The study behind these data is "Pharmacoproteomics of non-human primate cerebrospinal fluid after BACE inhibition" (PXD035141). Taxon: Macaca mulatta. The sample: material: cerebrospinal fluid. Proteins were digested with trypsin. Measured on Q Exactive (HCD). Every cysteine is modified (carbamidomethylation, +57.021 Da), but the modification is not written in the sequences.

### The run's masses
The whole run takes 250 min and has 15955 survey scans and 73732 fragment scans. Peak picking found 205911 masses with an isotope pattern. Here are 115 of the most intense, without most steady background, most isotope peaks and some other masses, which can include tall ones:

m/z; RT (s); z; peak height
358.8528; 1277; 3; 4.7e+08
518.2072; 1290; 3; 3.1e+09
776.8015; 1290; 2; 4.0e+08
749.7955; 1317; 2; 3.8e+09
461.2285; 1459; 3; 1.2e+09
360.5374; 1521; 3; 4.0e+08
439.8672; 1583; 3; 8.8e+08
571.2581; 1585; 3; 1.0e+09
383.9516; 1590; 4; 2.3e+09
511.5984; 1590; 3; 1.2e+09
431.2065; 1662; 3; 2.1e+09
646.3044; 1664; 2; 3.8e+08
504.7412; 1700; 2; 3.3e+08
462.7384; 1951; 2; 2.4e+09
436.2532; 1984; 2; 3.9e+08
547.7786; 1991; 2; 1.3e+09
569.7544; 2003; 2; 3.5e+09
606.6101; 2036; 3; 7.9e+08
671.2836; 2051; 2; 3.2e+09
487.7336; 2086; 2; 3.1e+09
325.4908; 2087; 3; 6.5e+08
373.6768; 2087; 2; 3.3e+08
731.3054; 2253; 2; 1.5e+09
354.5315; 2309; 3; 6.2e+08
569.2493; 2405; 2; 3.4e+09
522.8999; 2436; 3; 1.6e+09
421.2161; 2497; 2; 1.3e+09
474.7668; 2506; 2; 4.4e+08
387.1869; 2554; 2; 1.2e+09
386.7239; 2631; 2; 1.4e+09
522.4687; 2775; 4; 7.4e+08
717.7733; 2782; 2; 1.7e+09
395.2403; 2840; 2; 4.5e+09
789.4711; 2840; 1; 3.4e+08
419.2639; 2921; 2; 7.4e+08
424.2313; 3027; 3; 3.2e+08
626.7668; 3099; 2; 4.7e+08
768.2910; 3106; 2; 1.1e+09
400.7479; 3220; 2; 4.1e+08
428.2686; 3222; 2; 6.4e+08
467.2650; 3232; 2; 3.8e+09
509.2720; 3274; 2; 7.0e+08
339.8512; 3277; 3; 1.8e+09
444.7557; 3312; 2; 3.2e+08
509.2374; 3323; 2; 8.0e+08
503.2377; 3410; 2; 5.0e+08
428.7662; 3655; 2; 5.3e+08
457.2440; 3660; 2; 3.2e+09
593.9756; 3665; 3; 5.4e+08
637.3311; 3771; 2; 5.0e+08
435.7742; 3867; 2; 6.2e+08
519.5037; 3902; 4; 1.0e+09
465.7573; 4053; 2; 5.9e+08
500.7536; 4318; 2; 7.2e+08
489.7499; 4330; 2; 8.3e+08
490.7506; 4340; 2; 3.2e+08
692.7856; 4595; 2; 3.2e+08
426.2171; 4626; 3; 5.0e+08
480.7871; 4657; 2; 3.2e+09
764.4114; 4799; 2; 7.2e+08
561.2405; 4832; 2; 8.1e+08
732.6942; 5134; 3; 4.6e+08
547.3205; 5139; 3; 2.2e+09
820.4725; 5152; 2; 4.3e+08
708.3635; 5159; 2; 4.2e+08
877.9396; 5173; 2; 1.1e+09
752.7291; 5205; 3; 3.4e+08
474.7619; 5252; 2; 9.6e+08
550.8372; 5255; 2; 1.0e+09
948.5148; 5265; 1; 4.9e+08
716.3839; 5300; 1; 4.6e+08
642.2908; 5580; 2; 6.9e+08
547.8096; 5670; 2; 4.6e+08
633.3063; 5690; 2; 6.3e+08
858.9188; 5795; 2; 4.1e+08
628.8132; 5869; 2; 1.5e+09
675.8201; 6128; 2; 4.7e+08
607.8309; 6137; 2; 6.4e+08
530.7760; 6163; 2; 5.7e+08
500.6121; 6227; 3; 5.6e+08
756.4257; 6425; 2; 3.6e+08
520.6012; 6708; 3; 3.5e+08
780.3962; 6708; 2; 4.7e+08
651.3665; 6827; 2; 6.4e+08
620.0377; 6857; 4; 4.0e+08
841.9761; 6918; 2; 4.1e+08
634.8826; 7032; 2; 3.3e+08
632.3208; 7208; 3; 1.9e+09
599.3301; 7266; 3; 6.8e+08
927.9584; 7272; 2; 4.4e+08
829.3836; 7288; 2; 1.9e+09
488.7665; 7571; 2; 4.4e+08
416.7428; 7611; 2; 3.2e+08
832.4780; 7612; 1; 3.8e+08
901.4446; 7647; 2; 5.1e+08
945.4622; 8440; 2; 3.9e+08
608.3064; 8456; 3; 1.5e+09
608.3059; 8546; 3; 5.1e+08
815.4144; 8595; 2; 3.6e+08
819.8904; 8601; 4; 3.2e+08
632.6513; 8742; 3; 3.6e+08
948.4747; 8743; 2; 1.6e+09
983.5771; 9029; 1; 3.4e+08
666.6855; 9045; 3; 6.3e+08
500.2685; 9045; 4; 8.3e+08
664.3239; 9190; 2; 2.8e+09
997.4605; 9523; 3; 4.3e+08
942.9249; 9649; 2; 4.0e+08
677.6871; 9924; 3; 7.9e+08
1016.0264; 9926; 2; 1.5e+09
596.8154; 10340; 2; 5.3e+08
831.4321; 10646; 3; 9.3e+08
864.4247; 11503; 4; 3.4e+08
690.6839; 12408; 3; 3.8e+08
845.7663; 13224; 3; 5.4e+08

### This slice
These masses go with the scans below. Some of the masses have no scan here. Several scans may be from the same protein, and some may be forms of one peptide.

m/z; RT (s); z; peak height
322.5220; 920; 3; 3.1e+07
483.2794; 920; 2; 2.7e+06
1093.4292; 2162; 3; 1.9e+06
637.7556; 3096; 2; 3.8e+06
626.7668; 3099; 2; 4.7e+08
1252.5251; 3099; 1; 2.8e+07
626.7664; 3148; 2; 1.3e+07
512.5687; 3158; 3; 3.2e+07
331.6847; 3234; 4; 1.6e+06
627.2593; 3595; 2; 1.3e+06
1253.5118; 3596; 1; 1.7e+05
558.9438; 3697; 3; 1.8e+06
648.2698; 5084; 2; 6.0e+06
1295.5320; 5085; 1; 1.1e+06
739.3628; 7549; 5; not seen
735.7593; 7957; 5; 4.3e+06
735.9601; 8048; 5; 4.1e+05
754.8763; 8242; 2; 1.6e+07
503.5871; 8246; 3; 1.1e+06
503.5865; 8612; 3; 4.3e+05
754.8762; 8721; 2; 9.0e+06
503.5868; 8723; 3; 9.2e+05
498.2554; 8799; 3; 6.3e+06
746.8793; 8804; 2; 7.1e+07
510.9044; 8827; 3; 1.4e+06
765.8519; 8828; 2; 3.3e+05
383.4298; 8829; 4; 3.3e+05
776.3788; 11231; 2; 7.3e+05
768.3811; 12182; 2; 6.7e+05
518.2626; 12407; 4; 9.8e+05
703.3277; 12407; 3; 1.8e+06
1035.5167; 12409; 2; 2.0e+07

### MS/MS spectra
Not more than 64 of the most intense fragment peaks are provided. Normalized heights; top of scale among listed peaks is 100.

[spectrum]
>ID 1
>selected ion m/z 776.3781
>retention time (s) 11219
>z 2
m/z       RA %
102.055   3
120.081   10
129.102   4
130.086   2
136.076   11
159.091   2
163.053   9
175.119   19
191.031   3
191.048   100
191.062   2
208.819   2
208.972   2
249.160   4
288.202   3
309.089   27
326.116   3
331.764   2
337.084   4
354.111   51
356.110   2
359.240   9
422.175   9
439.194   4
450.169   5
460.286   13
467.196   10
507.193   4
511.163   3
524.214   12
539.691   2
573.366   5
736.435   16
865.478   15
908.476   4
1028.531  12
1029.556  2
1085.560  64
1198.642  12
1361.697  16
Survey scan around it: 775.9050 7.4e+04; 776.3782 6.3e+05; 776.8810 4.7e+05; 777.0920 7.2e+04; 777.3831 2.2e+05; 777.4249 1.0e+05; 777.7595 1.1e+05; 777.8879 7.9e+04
Peak assignments:
102.055  Imm-E
136.076  Imm-Y
163.053  a1
175.119  y1
191.048  b1
288.202  y2
326.116  a2
354.111  b2
359.240  y3
439.194  a3
460.286  y4
467.196  b3
524.214  b4
573.366  y5
736.435  y6
865.478  y7
1028.531  y8
1085.560  y9
1198.642  y10
1361.697  y11
Suggested sequence: (+43.01)-M(+15.99)YLGYEYITAIR
Estimated confidence: 0.90

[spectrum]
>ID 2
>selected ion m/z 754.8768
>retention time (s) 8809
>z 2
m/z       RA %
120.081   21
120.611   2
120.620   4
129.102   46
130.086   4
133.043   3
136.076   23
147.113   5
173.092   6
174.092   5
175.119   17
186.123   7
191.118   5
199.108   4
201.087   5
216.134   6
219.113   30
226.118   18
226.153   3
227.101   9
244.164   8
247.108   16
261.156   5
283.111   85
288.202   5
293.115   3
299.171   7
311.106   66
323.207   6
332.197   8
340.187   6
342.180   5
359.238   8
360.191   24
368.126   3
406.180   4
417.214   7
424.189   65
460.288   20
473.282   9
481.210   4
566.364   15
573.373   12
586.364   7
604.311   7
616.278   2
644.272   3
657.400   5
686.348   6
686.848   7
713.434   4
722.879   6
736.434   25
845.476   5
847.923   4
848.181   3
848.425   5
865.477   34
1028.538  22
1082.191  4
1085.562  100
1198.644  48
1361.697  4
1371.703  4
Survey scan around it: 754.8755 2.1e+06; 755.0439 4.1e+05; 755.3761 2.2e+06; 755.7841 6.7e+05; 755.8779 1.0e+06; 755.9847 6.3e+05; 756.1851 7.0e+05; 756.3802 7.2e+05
Against scan 1, this peptide measures about 43.00 Da lighter. The peaks in common include scan 1's y4, y5, y6, y7, y8, y9, y10 and y11. Shifted by that mass: that scan's b2 to 311.106, b3 to 424.189, b4 to 481.210.
Peak assignments:
136.076  Imm-Y
173.092  int(TA)
175.119  y1
247.108  b2-64
283.111  a2
288.202  y2
293.115  int(YE)
311.106  b2
359.238  y3
360.191  b3-64
406.180  b3-18
417.214  b4-64
424.189  b3
460.288  y4
481.210  b4
573.373  y5
616.278  a5
644.272  b5
722.879  parent-64^2
736.434  y6
865.477  y7
1028.538  y8
1085.562  y9
1198.644  y10
1361.697  y11
Suggested sequence: M(+15.99)YLGYEYITAIR
Estimated confidence: 0.99

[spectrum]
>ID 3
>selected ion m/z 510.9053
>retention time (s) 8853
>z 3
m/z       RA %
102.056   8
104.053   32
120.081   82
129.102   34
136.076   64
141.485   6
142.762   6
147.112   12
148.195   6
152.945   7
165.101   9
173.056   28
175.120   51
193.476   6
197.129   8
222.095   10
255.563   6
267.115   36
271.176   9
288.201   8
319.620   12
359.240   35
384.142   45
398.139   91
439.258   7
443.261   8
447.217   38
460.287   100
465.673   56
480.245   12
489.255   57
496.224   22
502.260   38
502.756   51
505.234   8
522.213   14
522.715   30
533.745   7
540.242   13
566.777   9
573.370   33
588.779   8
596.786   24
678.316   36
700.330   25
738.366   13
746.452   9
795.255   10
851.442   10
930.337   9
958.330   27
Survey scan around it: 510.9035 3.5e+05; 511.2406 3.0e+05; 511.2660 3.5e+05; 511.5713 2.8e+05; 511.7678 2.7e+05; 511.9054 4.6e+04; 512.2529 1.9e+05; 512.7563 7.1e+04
Compared with scan 2, the neutral mass is about 21.96 Da heavier. Recurring here: scan 2's y1, y2, y3, y4 and y5.
Peak assignments:
104.053  Imm-M
136.076  Imm-Y
175.120  y1
267.115  a2
271.176  y2-17
288.201  y2
359.240  y3
443.261  y4-17
460.287  y4
533.745  y8^2
573.370  y5
700.330  y11^2
930.337  a7
958.330  b7
Suggested sequence: MYLGYEYITAIR with a calcium ion in place of two protons (+37.947 Da) (unlocalised)
Estimated confidence: 0.90

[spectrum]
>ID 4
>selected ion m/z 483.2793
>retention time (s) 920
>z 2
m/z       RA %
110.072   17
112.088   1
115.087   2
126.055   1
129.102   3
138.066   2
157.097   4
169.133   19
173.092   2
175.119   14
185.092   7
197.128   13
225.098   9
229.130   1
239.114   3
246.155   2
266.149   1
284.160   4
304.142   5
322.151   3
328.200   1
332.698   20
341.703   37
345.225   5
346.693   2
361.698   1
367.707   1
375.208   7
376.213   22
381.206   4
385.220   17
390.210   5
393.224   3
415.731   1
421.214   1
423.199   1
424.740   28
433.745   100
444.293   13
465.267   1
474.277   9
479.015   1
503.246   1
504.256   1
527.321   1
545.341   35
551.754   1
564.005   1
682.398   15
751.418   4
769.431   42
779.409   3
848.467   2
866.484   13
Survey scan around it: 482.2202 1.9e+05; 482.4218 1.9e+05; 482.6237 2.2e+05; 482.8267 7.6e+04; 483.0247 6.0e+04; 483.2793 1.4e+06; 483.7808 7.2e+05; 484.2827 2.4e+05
Peak assignments:
110.072  Imm-H
112.088  Imm-R-17
157.097  int(PS-28)
169.133  a2
175.119  y1
185.092  int(PS)
197.128  b2
225.098  int(SH)
229.130  y2-17
239.114  int(HT)
246.155  y2
266.149  b3-18
284.160  b3
304.142  int(PSH-18)
322.151  int(PSH)
328.200  y3-17
332.698  y6-18^2
341.703  y6^2
345.225  y3
376.213  y7-18^2
385.220  y7^2
393.224  a4
421.214  b4
423.199  int(PSHT)
424.740  y8-18^2
433.745  y8^2
444.293  y4
474.277  parent-18^2
504.256  b5-18
545.341  y5
682.398  y6
751.418  y7-18
769.431  y7
848.467  y8-18
866.484  y8
Suggested sequence: VPSHTVVAR
Estimated confidence: 0.99

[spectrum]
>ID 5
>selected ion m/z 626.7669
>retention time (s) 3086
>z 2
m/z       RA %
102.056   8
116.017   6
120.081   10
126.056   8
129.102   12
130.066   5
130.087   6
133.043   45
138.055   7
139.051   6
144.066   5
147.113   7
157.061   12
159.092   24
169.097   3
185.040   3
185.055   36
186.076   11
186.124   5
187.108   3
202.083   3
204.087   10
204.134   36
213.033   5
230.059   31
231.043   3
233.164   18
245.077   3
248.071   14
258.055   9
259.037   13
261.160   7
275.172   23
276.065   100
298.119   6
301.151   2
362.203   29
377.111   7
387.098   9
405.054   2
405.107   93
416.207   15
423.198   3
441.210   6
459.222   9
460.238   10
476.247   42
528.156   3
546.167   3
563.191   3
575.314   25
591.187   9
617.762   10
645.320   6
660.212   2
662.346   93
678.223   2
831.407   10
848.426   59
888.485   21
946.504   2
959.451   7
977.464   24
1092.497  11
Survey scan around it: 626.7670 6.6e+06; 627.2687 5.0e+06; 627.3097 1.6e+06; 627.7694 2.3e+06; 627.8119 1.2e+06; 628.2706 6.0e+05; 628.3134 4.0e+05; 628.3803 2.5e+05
Peak assignments:
102.056  Imm-E
129.102  y1-18
130.087  y1-17
133.043  a1
147.113  y1
159.092  Imm-W
186.124  y2-18
187.108  y2-17
202.083  int(NS)
204.134  y2
245.077  int(DE)
248.071  a2
258.055  b2-18
275.172  y3
276.065  b2
301.151  int(SVN)
362.203  y4
377.111  a3
387.098  b3-18
405.107  b3
416.207  y8-17^2
459.222  y5-17
476.247  y5
563.191  a4
575.314  y6
591.187  b4
617.762  parent-18^2
645.320  y7-17
660.212  b5-18
662.346  y7
678.223  b5
831.407  y8-17
848.426  y8
959.451  y9-18
977.464  y9
1092.497  y10
Suggested sequence: CDEWSVNSAGK
Estimated confidence: 0.99

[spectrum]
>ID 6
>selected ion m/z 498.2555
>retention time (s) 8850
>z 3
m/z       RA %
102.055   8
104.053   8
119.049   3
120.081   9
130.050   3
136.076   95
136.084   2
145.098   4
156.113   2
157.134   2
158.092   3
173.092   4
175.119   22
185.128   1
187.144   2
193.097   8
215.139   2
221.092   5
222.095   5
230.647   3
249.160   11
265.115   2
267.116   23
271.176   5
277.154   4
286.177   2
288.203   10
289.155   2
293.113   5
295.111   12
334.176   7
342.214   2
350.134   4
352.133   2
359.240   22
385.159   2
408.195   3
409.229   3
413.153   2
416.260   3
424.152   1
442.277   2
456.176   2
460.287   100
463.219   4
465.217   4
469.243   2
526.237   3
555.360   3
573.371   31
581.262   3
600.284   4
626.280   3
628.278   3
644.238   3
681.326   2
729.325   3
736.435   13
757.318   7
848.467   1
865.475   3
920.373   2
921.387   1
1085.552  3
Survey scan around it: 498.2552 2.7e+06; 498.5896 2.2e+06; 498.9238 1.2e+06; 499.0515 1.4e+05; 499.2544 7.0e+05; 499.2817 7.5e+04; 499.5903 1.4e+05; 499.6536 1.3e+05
Against scan 2, the neutral mass is about 15.99 Da lighter. Recurring here: scan 2's y1, y2, y3, y4, y5, y6, y7 and y9. Shifted by that mass: that scan's b2 to 295.111, b3 to 408.195, b4 to 465.217, b5 to 628.278.
Peak assignments:
102.055  Imm-E
104.053  Imm-M
136.076  Imm-Y
145.098  int(TA-28)
157.134  int(AI-28)
158.092  y1-17
173.092  int(TA)
175.119  y1
185.128  int(AI)
187.144  int(IT-28)
193.097  int(GY-28)
215.139  int(IT)
221.092  int(GY)
230.647  y4^2
249.160  int(YL-28)
267.116  a2
271.176  y2-17
277.154  int(YL)
286.177  int(ITA)
288.203  y2
293.113  int(YE)
295.111  b2
334.176  int(YLG)
342.214  y3-17
350.134  int(GYE)
359.240  y3
408.195  b3
442.277  y4-18
456.176  int(YEY)
460.287  y4
463.219  int(LGYE)
465.217  b4
555.360  y5-18
573.371  y5
600.284  a5
628.278  b5
729.325  a6
736.435  y6
757.318  b6
865.475  y7
1085.552  y9
Suggested sequence: MYLGYEYITAIR
Estimated confidence: 0.99

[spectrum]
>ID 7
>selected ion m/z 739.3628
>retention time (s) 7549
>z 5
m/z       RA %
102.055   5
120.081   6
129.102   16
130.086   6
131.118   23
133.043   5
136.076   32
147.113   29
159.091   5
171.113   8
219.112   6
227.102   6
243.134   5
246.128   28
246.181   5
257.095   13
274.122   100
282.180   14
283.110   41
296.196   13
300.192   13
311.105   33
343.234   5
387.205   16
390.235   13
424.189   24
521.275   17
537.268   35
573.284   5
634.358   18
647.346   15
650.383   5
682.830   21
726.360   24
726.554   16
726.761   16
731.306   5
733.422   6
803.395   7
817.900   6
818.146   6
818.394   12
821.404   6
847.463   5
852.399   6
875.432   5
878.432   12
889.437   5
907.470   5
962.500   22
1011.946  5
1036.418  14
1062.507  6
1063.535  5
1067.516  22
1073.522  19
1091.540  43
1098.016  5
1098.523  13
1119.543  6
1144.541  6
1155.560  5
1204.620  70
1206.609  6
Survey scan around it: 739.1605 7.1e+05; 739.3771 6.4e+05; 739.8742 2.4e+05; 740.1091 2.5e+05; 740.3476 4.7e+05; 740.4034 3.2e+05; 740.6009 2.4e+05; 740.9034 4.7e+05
Peak assignments:
102.055  Imm-E
129.102  y1-18
130.086  y1-17
133.043  Imm-C(cam)
136.076  Imm-Y
147.113  y1
246.181  y2
283.110  a2
311.105  b2
343.234  y3
424.189  b3
537.268  y9^2
731.306  int(PTDECK)
875.432  y7
1073.522  y9
Suggested sequence: M(+15.99)YLGYEYITAIRNLREGTCPEAPTDECKPVK with an M+2 precursor
Estimated confidence: 0.55

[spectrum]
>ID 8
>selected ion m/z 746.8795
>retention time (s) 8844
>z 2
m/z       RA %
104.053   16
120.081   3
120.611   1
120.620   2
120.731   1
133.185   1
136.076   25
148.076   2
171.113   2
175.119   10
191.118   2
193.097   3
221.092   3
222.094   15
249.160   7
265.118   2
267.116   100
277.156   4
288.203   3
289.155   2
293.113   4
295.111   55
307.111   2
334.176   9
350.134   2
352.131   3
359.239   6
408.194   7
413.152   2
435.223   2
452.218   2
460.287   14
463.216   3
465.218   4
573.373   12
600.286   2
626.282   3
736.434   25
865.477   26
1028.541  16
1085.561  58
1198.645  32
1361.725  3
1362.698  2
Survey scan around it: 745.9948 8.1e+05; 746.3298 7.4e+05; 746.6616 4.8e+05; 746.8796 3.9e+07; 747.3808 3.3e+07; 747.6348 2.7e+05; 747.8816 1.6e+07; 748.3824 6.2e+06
The same neutral mass as scan 6, at another charge and at about the same time. Shared peaks include that scan's y1, y2, y3, y4, y5, y6, y7 and y9.
Peak assignments:
104.053  Imm-M
136.076  Imm-Y
171.113  int(LG)
175.119  y1
193.097  int(GY-28)
221.092  int(GY)
249.160  int(YL-28)
265.118  int(YE-28)
267.116  a2
277.156  int(YL)
288.203  y2
293.113  int(YE)
295.111  b2
334.176  int(YLG)
350.134  int(GYE)
359.239  y3
408.194  b3
460.287  y4
463.216  int(LGYE)
465.218  b4
573.373  y5
736.434  y6
865.477  y7
1028.541  y8
1085.561  y9
1198.645  y10
Suggested sequence: MYLGYEYITAIR
Estimated confidence: 0.99

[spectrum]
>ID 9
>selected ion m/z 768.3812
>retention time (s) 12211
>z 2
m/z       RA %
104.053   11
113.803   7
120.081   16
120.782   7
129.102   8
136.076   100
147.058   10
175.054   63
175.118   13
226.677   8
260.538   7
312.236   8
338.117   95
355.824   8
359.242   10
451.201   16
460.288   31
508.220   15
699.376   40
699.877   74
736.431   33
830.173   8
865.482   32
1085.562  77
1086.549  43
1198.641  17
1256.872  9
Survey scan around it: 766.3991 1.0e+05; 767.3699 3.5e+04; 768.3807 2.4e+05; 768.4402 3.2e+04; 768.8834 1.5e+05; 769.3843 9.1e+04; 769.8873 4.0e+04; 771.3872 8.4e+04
Relative to scan 1, the neutral mass is about 15.99 Da lighter. Shared peaks include scan 1's y1, y3, y4, y6, y7, y9 and y10. Moved by the same mass: that scan's b1 to 175.054, b2 to 338.117, b3 to 451.201, b4 to 508.220.
Peak assignments:
104.053  Imm-M
136.076  Imm-Y
147.058  a1
175.054  b1
175.118  y1
338.117  b2
359.242  y3
451.201  b3
460.288  y4
508.220  b4
736.431  y6
865.482  y7
1085.562  y9
1198.641  y10
Suggested sequence: (+43.01)-MYLGYEYITAIR
Estimated confidence: 0.90

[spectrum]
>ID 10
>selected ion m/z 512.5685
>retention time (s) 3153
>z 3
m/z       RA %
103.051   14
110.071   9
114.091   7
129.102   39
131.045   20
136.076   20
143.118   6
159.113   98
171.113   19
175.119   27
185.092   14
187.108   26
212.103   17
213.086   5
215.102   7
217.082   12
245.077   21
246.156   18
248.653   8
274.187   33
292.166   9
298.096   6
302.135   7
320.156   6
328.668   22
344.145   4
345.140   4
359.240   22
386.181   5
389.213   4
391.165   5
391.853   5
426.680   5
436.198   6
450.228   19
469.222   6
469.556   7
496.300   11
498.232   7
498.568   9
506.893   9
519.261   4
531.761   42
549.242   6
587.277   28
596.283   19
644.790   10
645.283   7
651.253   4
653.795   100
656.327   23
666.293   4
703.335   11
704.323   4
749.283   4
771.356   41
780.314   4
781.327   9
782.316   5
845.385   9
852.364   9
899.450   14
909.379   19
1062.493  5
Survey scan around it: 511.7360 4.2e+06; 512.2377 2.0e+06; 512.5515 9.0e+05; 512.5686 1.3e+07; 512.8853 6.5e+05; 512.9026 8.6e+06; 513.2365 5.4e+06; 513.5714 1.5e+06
Peak assignments:
103.051  a1
110.071  Imm-H
131.045  b1
136.076  Imm-Y
175.119  y1
187.108  int(VD-28)
212.103  b2-18
215.102  int(VD)
217.082  int(DE-28)
245.077  int(DE)
246.156  y2
248.653  y4^2
292.166  int(YK)
298.096  int(CH)
320.156  y5-17^2
328.668  y5^2
344.145  int(VDE)
345.140  b3
359.240  y3
386.181  y6^2
436.198  y10^3
450.228  y7^2
469.222  y11^3
469.556  y11^3 iso1
496.300  y4
506.893  parent-17^3
531.761  y8^2
587.277  y9-18^2
596.283  y9^2
644.790  y10-18^2
645.283  y10-17^2
653.795  y10^2
656.327  y5
703.335  y11^2
771.356  y6
899.450  y7
Suggested sequence: (+43.01)-SVDEYKDCHLAR
Estimated confidence: 0.90

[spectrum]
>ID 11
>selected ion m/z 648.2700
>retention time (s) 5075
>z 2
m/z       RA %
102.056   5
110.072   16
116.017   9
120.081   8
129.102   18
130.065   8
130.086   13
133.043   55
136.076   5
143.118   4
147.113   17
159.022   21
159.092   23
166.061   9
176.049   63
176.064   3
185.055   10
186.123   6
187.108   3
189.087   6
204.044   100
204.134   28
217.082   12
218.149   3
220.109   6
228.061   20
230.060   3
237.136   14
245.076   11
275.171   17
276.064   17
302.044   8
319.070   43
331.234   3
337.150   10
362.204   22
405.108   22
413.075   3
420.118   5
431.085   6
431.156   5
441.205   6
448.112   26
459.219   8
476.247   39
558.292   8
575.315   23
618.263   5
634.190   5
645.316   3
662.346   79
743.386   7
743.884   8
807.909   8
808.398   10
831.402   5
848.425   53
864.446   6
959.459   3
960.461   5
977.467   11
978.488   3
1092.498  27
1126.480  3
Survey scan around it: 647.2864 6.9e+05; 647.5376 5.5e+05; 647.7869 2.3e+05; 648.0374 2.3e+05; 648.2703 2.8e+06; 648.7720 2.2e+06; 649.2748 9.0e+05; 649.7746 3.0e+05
Compared with scan 5, the neutral mass is about 43.01 Da heavier. Recurring here: scan 5's y3, y4, y5, y6, y7, y8, y9 and y10. Shifted by that mass: that scan's b2 to 319.070, b3 to 448.112, b4 to 634.190.
Peak assignments:
102.056  Imm-E
129.102  y1-18
130.086  y1-17
133.043  Imm-C(cam)
147.113  y1
159.092  Imm-W
176.049  a1
186.123  y2-18
187.108  y2-17
204.044  b1
204.134  y2
217.082  int(DE-28)
245.076  int(DE)
275.171  y3
319.070  b2
362.204  y4
420.118  a3
431.156  int(DEW)
448.112  b3
459.219  y5-17
476.247  y5
558.292  y6-17
575.315  y6
634.190  b4
645.316  y7-17
662.346  y7
831.402  y8-17
848.425  y8
959.459  y9-18
977.467  y9
1092.498  y10
Suggested sequence: (+43.01)-CDEWSVNSAGK
Estimated confidence: 0.90

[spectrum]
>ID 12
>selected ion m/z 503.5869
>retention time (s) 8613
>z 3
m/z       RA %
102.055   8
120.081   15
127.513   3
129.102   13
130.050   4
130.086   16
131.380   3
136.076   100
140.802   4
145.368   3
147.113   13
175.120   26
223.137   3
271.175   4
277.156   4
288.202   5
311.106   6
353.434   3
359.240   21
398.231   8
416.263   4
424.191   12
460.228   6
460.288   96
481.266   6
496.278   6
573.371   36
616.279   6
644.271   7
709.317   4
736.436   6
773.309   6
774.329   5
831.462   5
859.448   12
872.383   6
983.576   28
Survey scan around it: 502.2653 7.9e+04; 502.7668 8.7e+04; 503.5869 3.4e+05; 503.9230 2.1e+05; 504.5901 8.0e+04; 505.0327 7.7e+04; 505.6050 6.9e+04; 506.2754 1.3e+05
Same neutral mass as scan 2, at another charge, but 3 min earlier. Recurring here: scan 2's b3, b5, y1, y2, y3, y4, y5 and y6.
Peak assignments:
102.055  Imm-E
136.076  Imm-Y
175.120  y1
271.175  y2-17
277.156  int(YL)
288.202  y2
311.106  b2
359.240  y3
424.191  b3
460.288  y4
573.371  y5
616.279  a5
644.271  b5
709.317  b6-64
736.436  y6
773.309  b6
872.383  b7-64
Suggested sequence: M(+15.99)YLGYEYITAIR
Estimated confidence: 0.99

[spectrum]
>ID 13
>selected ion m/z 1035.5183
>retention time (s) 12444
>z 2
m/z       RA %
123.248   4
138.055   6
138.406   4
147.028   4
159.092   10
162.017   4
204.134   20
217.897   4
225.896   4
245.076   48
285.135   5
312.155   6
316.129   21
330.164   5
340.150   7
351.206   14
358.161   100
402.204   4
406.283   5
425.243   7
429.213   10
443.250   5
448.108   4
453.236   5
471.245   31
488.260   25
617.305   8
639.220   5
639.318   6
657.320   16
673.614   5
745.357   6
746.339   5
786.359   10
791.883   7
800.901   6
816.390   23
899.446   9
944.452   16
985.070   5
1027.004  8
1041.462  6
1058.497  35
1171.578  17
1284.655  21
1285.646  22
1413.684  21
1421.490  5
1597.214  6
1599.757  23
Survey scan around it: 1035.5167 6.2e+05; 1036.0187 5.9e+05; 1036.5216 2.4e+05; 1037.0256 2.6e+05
Peak assignments:
159.092  Imm-W
204.134  y2
245.076  b2
285.135  int(HF)
316.129  int(WE)
330.164  a3
340.150  b3-18
351.206  y3
358.161  b3
429.213  int(IWE)
443.250  a4
453.236  b4-18
471.245  b4
488.260  y4
617.305  y5
639.318  b5-18
657.320  b5
745.357  y6
786.359  b6
791.883  y13-17^2
816.390  y7
899.446  b7
944.452  y8
1027.004  parent-17^2
1041.462  y9-17
1058.497  y9
1171.578  y10
1284.655  y11
1413.684  y12
1599.757  y13
Suggested sequence: EDLIWELLNQAQEHFGK
Estimated confidence: 0.99

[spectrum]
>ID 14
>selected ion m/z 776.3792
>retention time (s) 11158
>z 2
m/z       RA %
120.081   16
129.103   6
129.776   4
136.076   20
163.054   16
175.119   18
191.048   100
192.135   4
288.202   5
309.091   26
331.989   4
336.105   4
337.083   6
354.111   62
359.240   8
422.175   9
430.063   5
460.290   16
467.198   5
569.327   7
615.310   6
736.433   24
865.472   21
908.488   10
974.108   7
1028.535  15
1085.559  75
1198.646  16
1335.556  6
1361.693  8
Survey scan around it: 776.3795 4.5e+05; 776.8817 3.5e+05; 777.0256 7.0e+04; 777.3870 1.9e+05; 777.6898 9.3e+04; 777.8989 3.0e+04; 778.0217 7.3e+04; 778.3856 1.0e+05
The same precursor as scan 1. Shared peaks include that scan's y3, y4, y6, y7, y8, y9, y10 and y11.
Peak assignments:
136.076  Imm-Y
163.054  a1
175.119  y1
191.048  b1
288.202  y2
336.105  b2-18
354.111  b2
359.240  y3
460.290  y4
467.198  b3
736.433  y6
865.472  y7
1028.535  y8
1085.559  y9
1198.646  y10
1361.693  y11
Suggested sequence: (+43.01)-M(+15.99)YLGYEYITAIR
Estimated confidence: 0.90

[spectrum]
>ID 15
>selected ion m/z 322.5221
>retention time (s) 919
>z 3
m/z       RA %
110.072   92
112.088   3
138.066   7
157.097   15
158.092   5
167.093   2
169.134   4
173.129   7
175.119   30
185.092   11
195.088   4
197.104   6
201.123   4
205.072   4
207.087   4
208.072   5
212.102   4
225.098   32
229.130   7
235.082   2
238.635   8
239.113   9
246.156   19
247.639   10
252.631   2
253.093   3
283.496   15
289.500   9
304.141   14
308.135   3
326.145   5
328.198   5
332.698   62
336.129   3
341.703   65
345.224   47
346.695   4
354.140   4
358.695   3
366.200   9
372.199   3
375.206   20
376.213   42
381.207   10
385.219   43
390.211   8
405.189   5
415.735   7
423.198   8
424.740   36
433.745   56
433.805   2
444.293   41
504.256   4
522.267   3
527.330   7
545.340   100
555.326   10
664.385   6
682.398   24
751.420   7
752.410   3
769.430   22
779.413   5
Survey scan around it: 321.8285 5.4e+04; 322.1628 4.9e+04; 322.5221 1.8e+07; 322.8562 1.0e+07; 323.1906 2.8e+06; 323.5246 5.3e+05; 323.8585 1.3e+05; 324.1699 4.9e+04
The same neutral mass as scan 4, at another charge and at about the same time. Shared peaks include that scan's y3, y4, y5, y6, y6^2, y7, y7^2 and y8^2.
Peak assignments:
110.072  Imm-H
112.088  Imm-R-17
157.097  int(PS-28)
158.092  y1-17
169.134  a2
173.129  int(TV-28)
175.119  y1
185.092  int(PS)
197.104  int(SH-28)
201.123  int(TV)
207.087  int(SH-18)
225.098  int(SH)
229.130  y2-17
239.113  int(HT)
246.156  y2
252.631  b5-18^2
289.500  y8^3
308.135  int(SHT-18)
326.145  int(SHT)
328.198  y3-17
332.698  y6-18^2
341.703  y6^2
345.224  y3
376.213  y7-18^2
385.219  y7^2
423.198  int(PSHT)
424.740  y8-18^2
433.745  y8^2
444.293  y4
504.256  b5-18
522.267  b5
527.330  y5-18
545.340  y5
664.385  y6-18
682.398  y6
751.420  y7-18
752.410  y7-17
769.430  y7
Suggested sequence: VPSHTVVAR
Estimated confidence: 0.99

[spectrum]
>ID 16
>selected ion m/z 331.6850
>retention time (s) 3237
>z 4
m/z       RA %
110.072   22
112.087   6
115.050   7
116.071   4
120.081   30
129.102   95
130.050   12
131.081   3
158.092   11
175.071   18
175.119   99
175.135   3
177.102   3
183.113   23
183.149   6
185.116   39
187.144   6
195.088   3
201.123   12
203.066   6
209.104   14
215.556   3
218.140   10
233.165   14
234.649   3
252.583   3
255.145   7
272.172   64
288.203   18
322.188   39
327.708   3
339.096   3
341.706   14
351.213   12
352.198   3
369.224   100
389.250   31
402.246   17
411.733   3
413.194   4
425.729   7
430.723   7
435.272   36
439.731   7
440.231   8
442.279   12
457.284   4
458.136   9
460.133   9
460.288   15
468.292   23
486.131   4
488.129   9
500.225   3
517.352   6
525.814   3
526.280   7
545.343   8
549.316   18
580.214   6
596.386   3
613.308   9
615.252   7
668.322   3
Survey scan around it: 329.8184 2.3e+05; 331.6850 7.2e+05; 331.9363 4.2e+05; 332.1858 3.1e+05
Peak assignments:
110.072  Imm-H
112.087  Imm-R-17
120.081  Imm-F
158.092  y1-17
175.071  a2
175.119  y1
185.116  y3^2
195.088  int(HG)
203.066  b2
209.104  int(AH)
234.649  y4^2
255.145  y2-17
272.172  y2
351.213  y3-18
352.198  y3-17
369.224  y3
413.194  int(AHGF)
457.284  y8^2
468.292  y4
525.814  y9^2
596.386  y5
615.252  b6
Suggested sequence: DSAHGFLKVPPR
Estimated confidence: 0.99

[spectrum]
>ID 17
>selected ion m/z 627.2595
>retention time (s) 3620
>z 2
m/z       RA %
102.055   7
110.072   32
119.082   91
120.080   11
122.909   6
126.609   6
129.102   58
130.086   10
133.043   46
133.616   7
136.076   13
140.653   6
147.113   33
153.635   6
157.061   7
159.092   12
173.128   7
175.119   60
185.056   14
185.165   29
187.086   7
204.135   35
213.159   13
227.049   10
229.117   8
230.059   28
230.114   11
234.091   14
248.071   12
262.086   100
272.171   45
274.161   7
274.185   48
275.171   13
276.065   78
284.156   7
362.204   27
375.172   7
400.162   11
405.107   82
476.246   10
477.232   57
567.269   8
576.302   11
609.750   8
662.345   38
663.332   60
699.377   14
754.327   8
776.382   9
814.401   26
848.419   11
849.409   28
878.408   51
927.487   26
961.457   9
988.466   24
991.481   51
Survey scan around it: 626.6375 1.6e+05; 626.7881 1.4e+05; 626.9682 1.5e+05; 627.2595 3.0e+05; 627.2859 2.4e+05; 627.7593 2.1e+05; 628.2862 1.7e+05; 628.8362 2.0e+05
Against scan 5, the neutral mass is about 0.99 Da heavier. Recurring here: scan 5's b2, b3, y1, y2, y3 and y4. Moved by the same mass: that scan's y5 to 477.232, y6 to 576.302, y7 to 663.332, y8 to 849.409.
Peak assignments:
102.055  Imm-E
129.102  y1-18
130.086  y1-17
133.043  a1
147.113  y1
159.092  Imm-W
204.135  y2
230.114  y5-18^2
248.071  a2
275.171  y3
276.065  b2
362.204  y4
405.107  b3
477.232  y5
576.302  y6
663.332  y7
849.409  y8
Suggested sequence: CDEWSVN(+0.98)SAGK
Estimated confidence: 0.99

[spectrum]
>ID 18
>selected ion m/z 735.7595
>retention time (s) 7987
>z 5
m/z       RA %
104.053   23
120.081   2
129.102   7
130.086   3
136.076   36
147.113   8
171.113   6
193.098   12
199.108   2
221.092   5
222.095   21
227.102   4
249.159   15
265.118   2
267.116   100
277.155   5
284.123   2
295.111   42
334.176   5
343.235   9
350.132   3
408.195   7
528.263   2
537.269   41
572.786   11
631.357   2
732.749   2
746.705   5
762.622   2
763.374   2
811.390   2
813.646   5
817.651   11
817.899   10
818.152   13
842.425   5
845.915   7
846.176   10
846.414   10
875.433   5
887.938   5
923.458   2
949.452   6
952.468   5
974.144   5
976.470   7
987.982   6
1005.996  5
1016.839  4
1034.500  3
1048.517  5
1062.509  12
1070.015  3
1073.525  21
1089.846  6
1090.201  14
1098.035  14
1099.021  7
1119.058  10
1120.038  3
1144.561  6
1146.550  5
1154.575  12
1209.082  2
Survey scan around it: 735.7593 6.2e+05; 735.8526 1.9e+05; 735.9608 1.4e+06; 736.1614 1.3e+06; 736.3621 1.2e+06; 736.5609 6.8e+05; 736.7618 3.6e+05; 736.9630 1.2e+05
Peak assignments:
104.053  Imm-M
129.102  y1-18
130.086  y1-17
136.076  Imm-Y
147.113  y1
171.113  int(LG)
193.098  int(GY-28)
199.108  int(PT)
221.092  int(GY)
227.102  int(PE)
249.159  int(YL-28)
267.116  a2
277.155  int(YL)
295.111  b2
334.176  int(YLG)
343.235  y3
350.132  int(GYE)
408.195  b3
528.263  y9-18^2
537.269  y9^2
572.786  y10^2
631.357  y5
842.425  b14-18^2
875.433  y7
976.470  y8
1073.525  y9
1089.846  y28^3
1144.561  y10
Suggested sequence: MYLGYEYITAIRNLREGTCPEAPTDECKPVK
Estimated confidence: 0.90

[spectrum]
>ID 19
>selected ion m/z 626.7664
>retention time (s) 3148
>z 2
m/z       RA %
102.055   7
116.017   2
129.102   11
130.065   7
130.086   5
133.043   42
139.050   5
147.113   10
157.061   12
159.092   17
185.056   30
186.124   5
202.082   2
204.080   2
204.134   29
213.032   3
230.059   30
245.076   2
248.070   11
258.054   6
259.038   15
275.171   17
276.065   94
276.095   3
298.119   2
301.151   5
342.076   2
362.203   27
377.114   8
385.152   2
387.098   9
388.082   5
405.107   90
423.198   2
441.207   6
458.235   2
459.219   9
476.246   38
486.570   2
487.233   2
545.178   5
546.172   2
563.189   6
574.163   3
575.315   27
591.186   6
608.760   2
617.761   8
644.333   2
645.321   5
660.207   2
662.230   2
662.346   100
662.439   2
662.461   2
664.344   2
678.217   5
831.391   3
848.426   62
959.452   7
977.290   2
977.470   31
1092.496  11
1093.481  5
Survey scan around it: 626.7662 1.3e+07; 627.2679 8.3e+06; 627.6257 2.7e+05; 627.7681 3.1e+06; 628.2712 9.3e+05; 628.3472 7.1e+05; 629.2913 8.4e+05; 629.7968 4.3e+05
Same precursor as scan 5. Shared peaks include scan 5's y3, y4, y5, y6, y7, y8, y9 and y10.
Peak assignments:
102.055  Imm-E
129.102  y1-18
130.086  y1-17
133.043  a1
147.113  y1
159.092  Imm-W
186.124  y2-18
202.082  int(NS)
204.134  y2
245.076  int(DE)
248.070  a2
258.054  b2-18
275.171  y3
276.065  b2
301.151  int(SVN)
362.203  y4
377.114  a3
387.098  b3-18
405.107  b3
458.235  y5-18
459.219  y5-17
476.246  y5
487.233  int(WSVN)
563.189  a4
575.315  y6
591.186  b4
617.761  parent-18^2
644.333  y7-18
645.321  y7-17
660.207  b5-18
662.346  y7
678.217  b5
848.426  y8
959.452  y9-18
977.470  y9
1092.496  y10
Suggested sequence: CDEWSVNSAGK
Estimated confidence: 0.99

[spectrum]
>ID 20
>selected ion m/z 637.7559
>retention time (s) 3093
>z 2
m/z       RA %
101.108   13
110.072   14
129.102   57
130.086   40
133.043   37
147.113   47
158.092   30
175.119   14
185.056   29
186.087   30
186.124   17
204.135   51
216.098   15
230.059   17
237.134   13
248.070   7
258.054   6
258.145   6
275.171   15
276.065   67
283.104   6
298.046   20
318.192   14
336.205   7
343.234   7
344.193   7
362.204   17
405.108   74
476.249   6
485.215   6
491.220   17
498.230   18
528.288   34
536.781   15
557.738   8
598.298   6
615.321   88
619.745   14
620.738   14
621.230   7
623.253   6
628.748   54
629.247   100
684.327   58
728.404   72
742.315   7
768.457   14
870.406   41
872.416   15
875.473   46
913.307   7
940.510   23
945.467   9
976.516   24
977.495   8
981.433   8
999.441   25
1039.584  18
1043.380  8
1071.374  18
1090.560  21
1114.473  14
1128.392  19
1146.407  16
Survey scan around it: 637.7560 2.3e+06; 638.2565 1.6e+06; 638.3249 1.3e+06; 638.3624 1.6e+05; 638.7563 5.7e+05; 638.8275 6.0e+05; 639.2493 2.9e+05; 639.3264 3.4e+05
Peak assignments: none made
Suggested sequence: unidentified

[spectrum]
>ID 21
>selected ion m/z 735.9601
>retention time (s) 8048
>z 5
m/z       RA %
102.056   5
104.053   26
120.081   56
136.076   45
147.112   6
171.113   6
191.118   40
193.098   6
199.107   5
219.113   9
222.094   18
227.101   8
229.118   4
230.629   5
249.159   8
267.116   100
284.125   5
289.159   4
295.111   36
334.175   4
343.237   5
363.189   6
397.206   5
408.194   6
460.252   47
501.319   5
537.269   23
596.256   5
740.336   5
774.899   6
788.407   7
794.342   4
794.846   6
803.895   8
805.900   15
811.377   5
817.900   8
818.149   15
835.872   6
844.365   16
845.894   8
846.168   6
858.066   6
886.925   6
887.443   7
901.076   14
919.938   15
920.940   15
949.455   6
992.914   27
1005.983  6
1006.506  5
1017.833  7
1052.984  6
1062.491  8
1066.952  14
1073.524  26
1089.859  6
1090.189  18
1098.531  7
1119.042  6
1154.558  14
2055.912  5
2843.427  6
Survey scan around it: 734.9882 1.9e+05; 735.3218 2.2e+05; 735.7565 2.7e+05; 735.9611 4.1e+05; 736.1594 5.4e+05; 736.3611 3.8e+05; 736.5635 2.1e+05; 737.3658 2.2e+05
Peak assignments:
102.056  Imm-E
104.053  Imm-M
136.076  Imm-Y
147.112  y1
267.116  a2
295.111  b2
334.175  int(YLG)
343.237  y3
408.194  b3
537.269  y9^2
835.872  y15-18^2
1073.524  y9
1089.859  y28^3
1090.189  y28^3 iso1
Suggested sequence: MYLGYEYITAIRNLREGTCPEAPTDECKPVK with an M+1 precursor
Estimated confidence: 0.60

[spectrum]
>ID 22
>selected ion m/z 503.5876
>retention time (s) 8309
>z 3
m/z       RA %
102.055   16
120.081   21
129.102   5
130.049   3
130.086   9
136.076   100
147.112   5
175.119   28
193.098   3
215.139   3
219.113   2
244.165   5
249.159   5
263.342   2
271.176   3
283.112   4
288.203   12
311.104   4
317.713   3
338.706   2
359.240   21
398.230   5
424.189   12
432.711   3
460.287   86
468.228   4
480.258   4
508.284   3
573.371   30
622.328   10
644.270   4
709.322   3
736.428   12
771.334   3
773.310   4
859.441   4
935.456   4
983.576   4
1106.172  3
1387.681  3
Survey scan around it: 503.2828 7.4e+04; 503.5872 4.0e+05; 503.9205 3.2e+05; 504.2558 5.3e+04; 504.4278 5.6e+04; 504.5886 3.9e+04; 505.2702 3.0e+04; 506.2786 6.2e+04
Same neutral mass as scan 2, at another charge, but 8 min earlier. Recurring here: that scan's b3, b5, y1, y2, y3, y4, y5 and y6.
Peak assignments:
102.055  Imm-E
136.076  Imm-Y
175.119  y1
215.139  int(IT)
271.176  y2-17
283.112  a2
288.203  y2
311.104  b2
359.240  y3
424.189  b3
460.287  y4
573.371  y5
644.270  b5
709.322  b6-64
736.428  y6
773.310  b6
Suggested sequence: M(+15.99)YLGYEYITAIR
Estimated confidence: 0.99

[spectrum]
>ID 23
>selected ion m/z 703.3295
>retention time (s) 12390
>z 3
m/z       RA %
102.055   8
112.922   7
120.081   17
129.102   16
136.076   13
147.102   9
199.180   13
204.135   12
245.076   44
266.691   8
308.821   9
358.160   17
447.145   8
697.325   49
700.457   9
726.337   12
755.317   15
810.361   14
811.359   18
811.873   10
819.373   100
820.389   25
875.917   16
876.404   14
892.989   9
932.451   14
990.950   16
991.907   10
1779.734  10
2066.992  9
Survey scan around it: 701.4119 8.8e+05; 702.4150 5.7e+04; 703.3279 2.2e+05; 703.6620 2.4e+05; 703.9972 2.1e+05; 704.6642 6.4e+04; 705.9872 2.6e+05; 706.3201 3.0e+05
Peak assignments:
102.055  a1
120.081  Imm-F
129.102  y1-18
204.135  y2
245.076  b2
358.160  b3
697.325  parent-18^3
726.337  y12^2
810.361  y13-18^2
819.373  y13^2
875.917  y14^2
932.451  y15^2
Suggested sequence: EDLIWELLNQAQEHFGK and a calcium ion in place of two protons (+37.947 Da), position not fixed by the fragments
Estimated confidence: 0.40

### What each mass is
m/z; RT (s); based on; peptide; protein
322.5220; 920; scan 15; VPSHTVVAR; Serotransferrin (F7DHR8)
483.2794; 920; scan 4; VPSHTVVAR; Serotransferrin (F7DHR8)
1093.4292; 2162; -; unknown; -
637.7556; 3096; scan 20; unknown; -
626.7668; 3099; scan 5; CDEWSVNSAGK; Serotransferrin (F7DHR8)
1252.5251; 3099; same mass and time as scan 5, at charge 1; CDEWSVNSAGK; Serotransferrin (F7DHR8)
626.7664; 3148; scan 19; CDEWSVNSAGK; Serotransferrin (F7DHR8)
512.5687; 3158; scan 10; (+43.01)-SVDEYKDCHLAR; Serotransferrin (F7DHR8)
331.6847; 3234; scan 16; DSAHGFLKVPPR; Serotransferrin (F7DHR8)
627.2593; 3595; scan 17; CDEWSVN(+0.98)SAGK; Serotransferrin (F7DHR8)
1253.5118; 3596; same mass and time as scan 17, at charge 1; CDEWSVN(+0.98)SAGK; Serotransferrin (F7DHR8)
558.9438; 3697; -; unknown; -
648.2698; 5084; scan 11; (+43.01)-CDEWSVNSAGK; Serotransferrin (F7DHR8)
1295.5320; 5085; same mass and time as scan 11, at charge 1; (+43.01)-CDEWSVNSAGK; Serotransferrin (F7DHR8)
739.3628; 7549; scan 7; M(+15.99)YLGYEYITAIRNLREGTCPEAPTDECKPVK with an M+2 precursor (uncertain); Serotransferrin (F7DHR8), if the peptide is right
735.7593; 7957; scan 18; MYLGYEYITAIRNLREGTCPEAPTDECKPVK; Serotransferrin (F7DHR8)
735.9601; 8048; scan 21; MYLGYEYITAIRNLREGTCPEAPTDECKPVK with an M+1 precursor (uncertain); Serotransferrin (F7DHR8), if the peptide is right
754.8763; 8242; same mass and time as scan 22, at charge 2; M(+15.99)YLGYEYITAIR; Serotransferrin (F7DHR8)
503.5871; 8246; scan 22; M(+15.99)YLGYEYITAIR; Serotransferrin (F7DHR8)
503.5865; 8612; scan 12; M(+15.99)YLGYEYITAIR; Serotransferrin (F7DHR8)
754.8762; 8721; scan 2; M(+15.99)YLGYEYITAIR; Serotransferrin (F7DHR8)
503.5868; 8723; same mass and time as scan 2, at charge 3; M(+15.99)YLGYEYITAIR; Serotransferrin (F7DHR8)
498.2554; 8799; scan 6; MYLGYEYITAIR; Serotransferrin (F7DHR8)
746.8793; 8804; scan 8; MYLGYEYITAIR; Serotransferrin (F7DHR8)
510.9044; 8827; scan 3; MYLGYEYITAIR, carrying a calcium ion in place of two protons (+37.947 Da) at an undetermined site; Serotransferrin (F7DHR8)
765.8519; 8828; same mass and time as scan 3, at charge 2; MYLGYEYITAIR, carrying a calcium ion in place of two protons (+37.947 Da) at an undetermined site; Serotransferrin (F7DHR8)
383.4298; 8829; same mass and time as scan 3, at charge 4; MYLGYEYITAIR + a calcium ion in place of two protons (+37.947 Da) (site open); Serotransferrin (F7DHR8)
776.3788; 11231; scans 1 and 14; (+43.01)-M(+15.99)YLGYEYITAIR; Serotransferrin (F7DHR8)
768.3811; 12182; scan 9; (+43.01)-MYLGYEYITAIR; Serotransferrin (F7DHR8)
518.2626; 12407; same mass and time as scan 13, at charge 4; EDLIWELLNQAQEHFGK; Serotransferrin (F7DHR8)
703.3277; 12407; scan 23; EDLIWELLNQAQEHFGK and a calcium ion in place of two protons (+37.947 Da), position not fixed by the fragments (only a guess); Serotransferrin (F7DHR8), if the peptide is right
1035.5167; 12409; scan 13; EDLIWELLNQAQEHFGK; Serotransferrin (F7DHR8)

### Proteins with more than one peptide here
- Scans 1, 2, 3, 4, 5, 6, 8, 9, 10, 11, 12, 13, 14, 15, 16, 17, 18, 19 and 22: 7 peptides of Serotransferrin (TF, F7DHR8). These scans cover residues 253-273, 279-295, 316-327, 332-362 and 374-384 of its 698 residues. Scans 7, 21 and 23 may belong here too.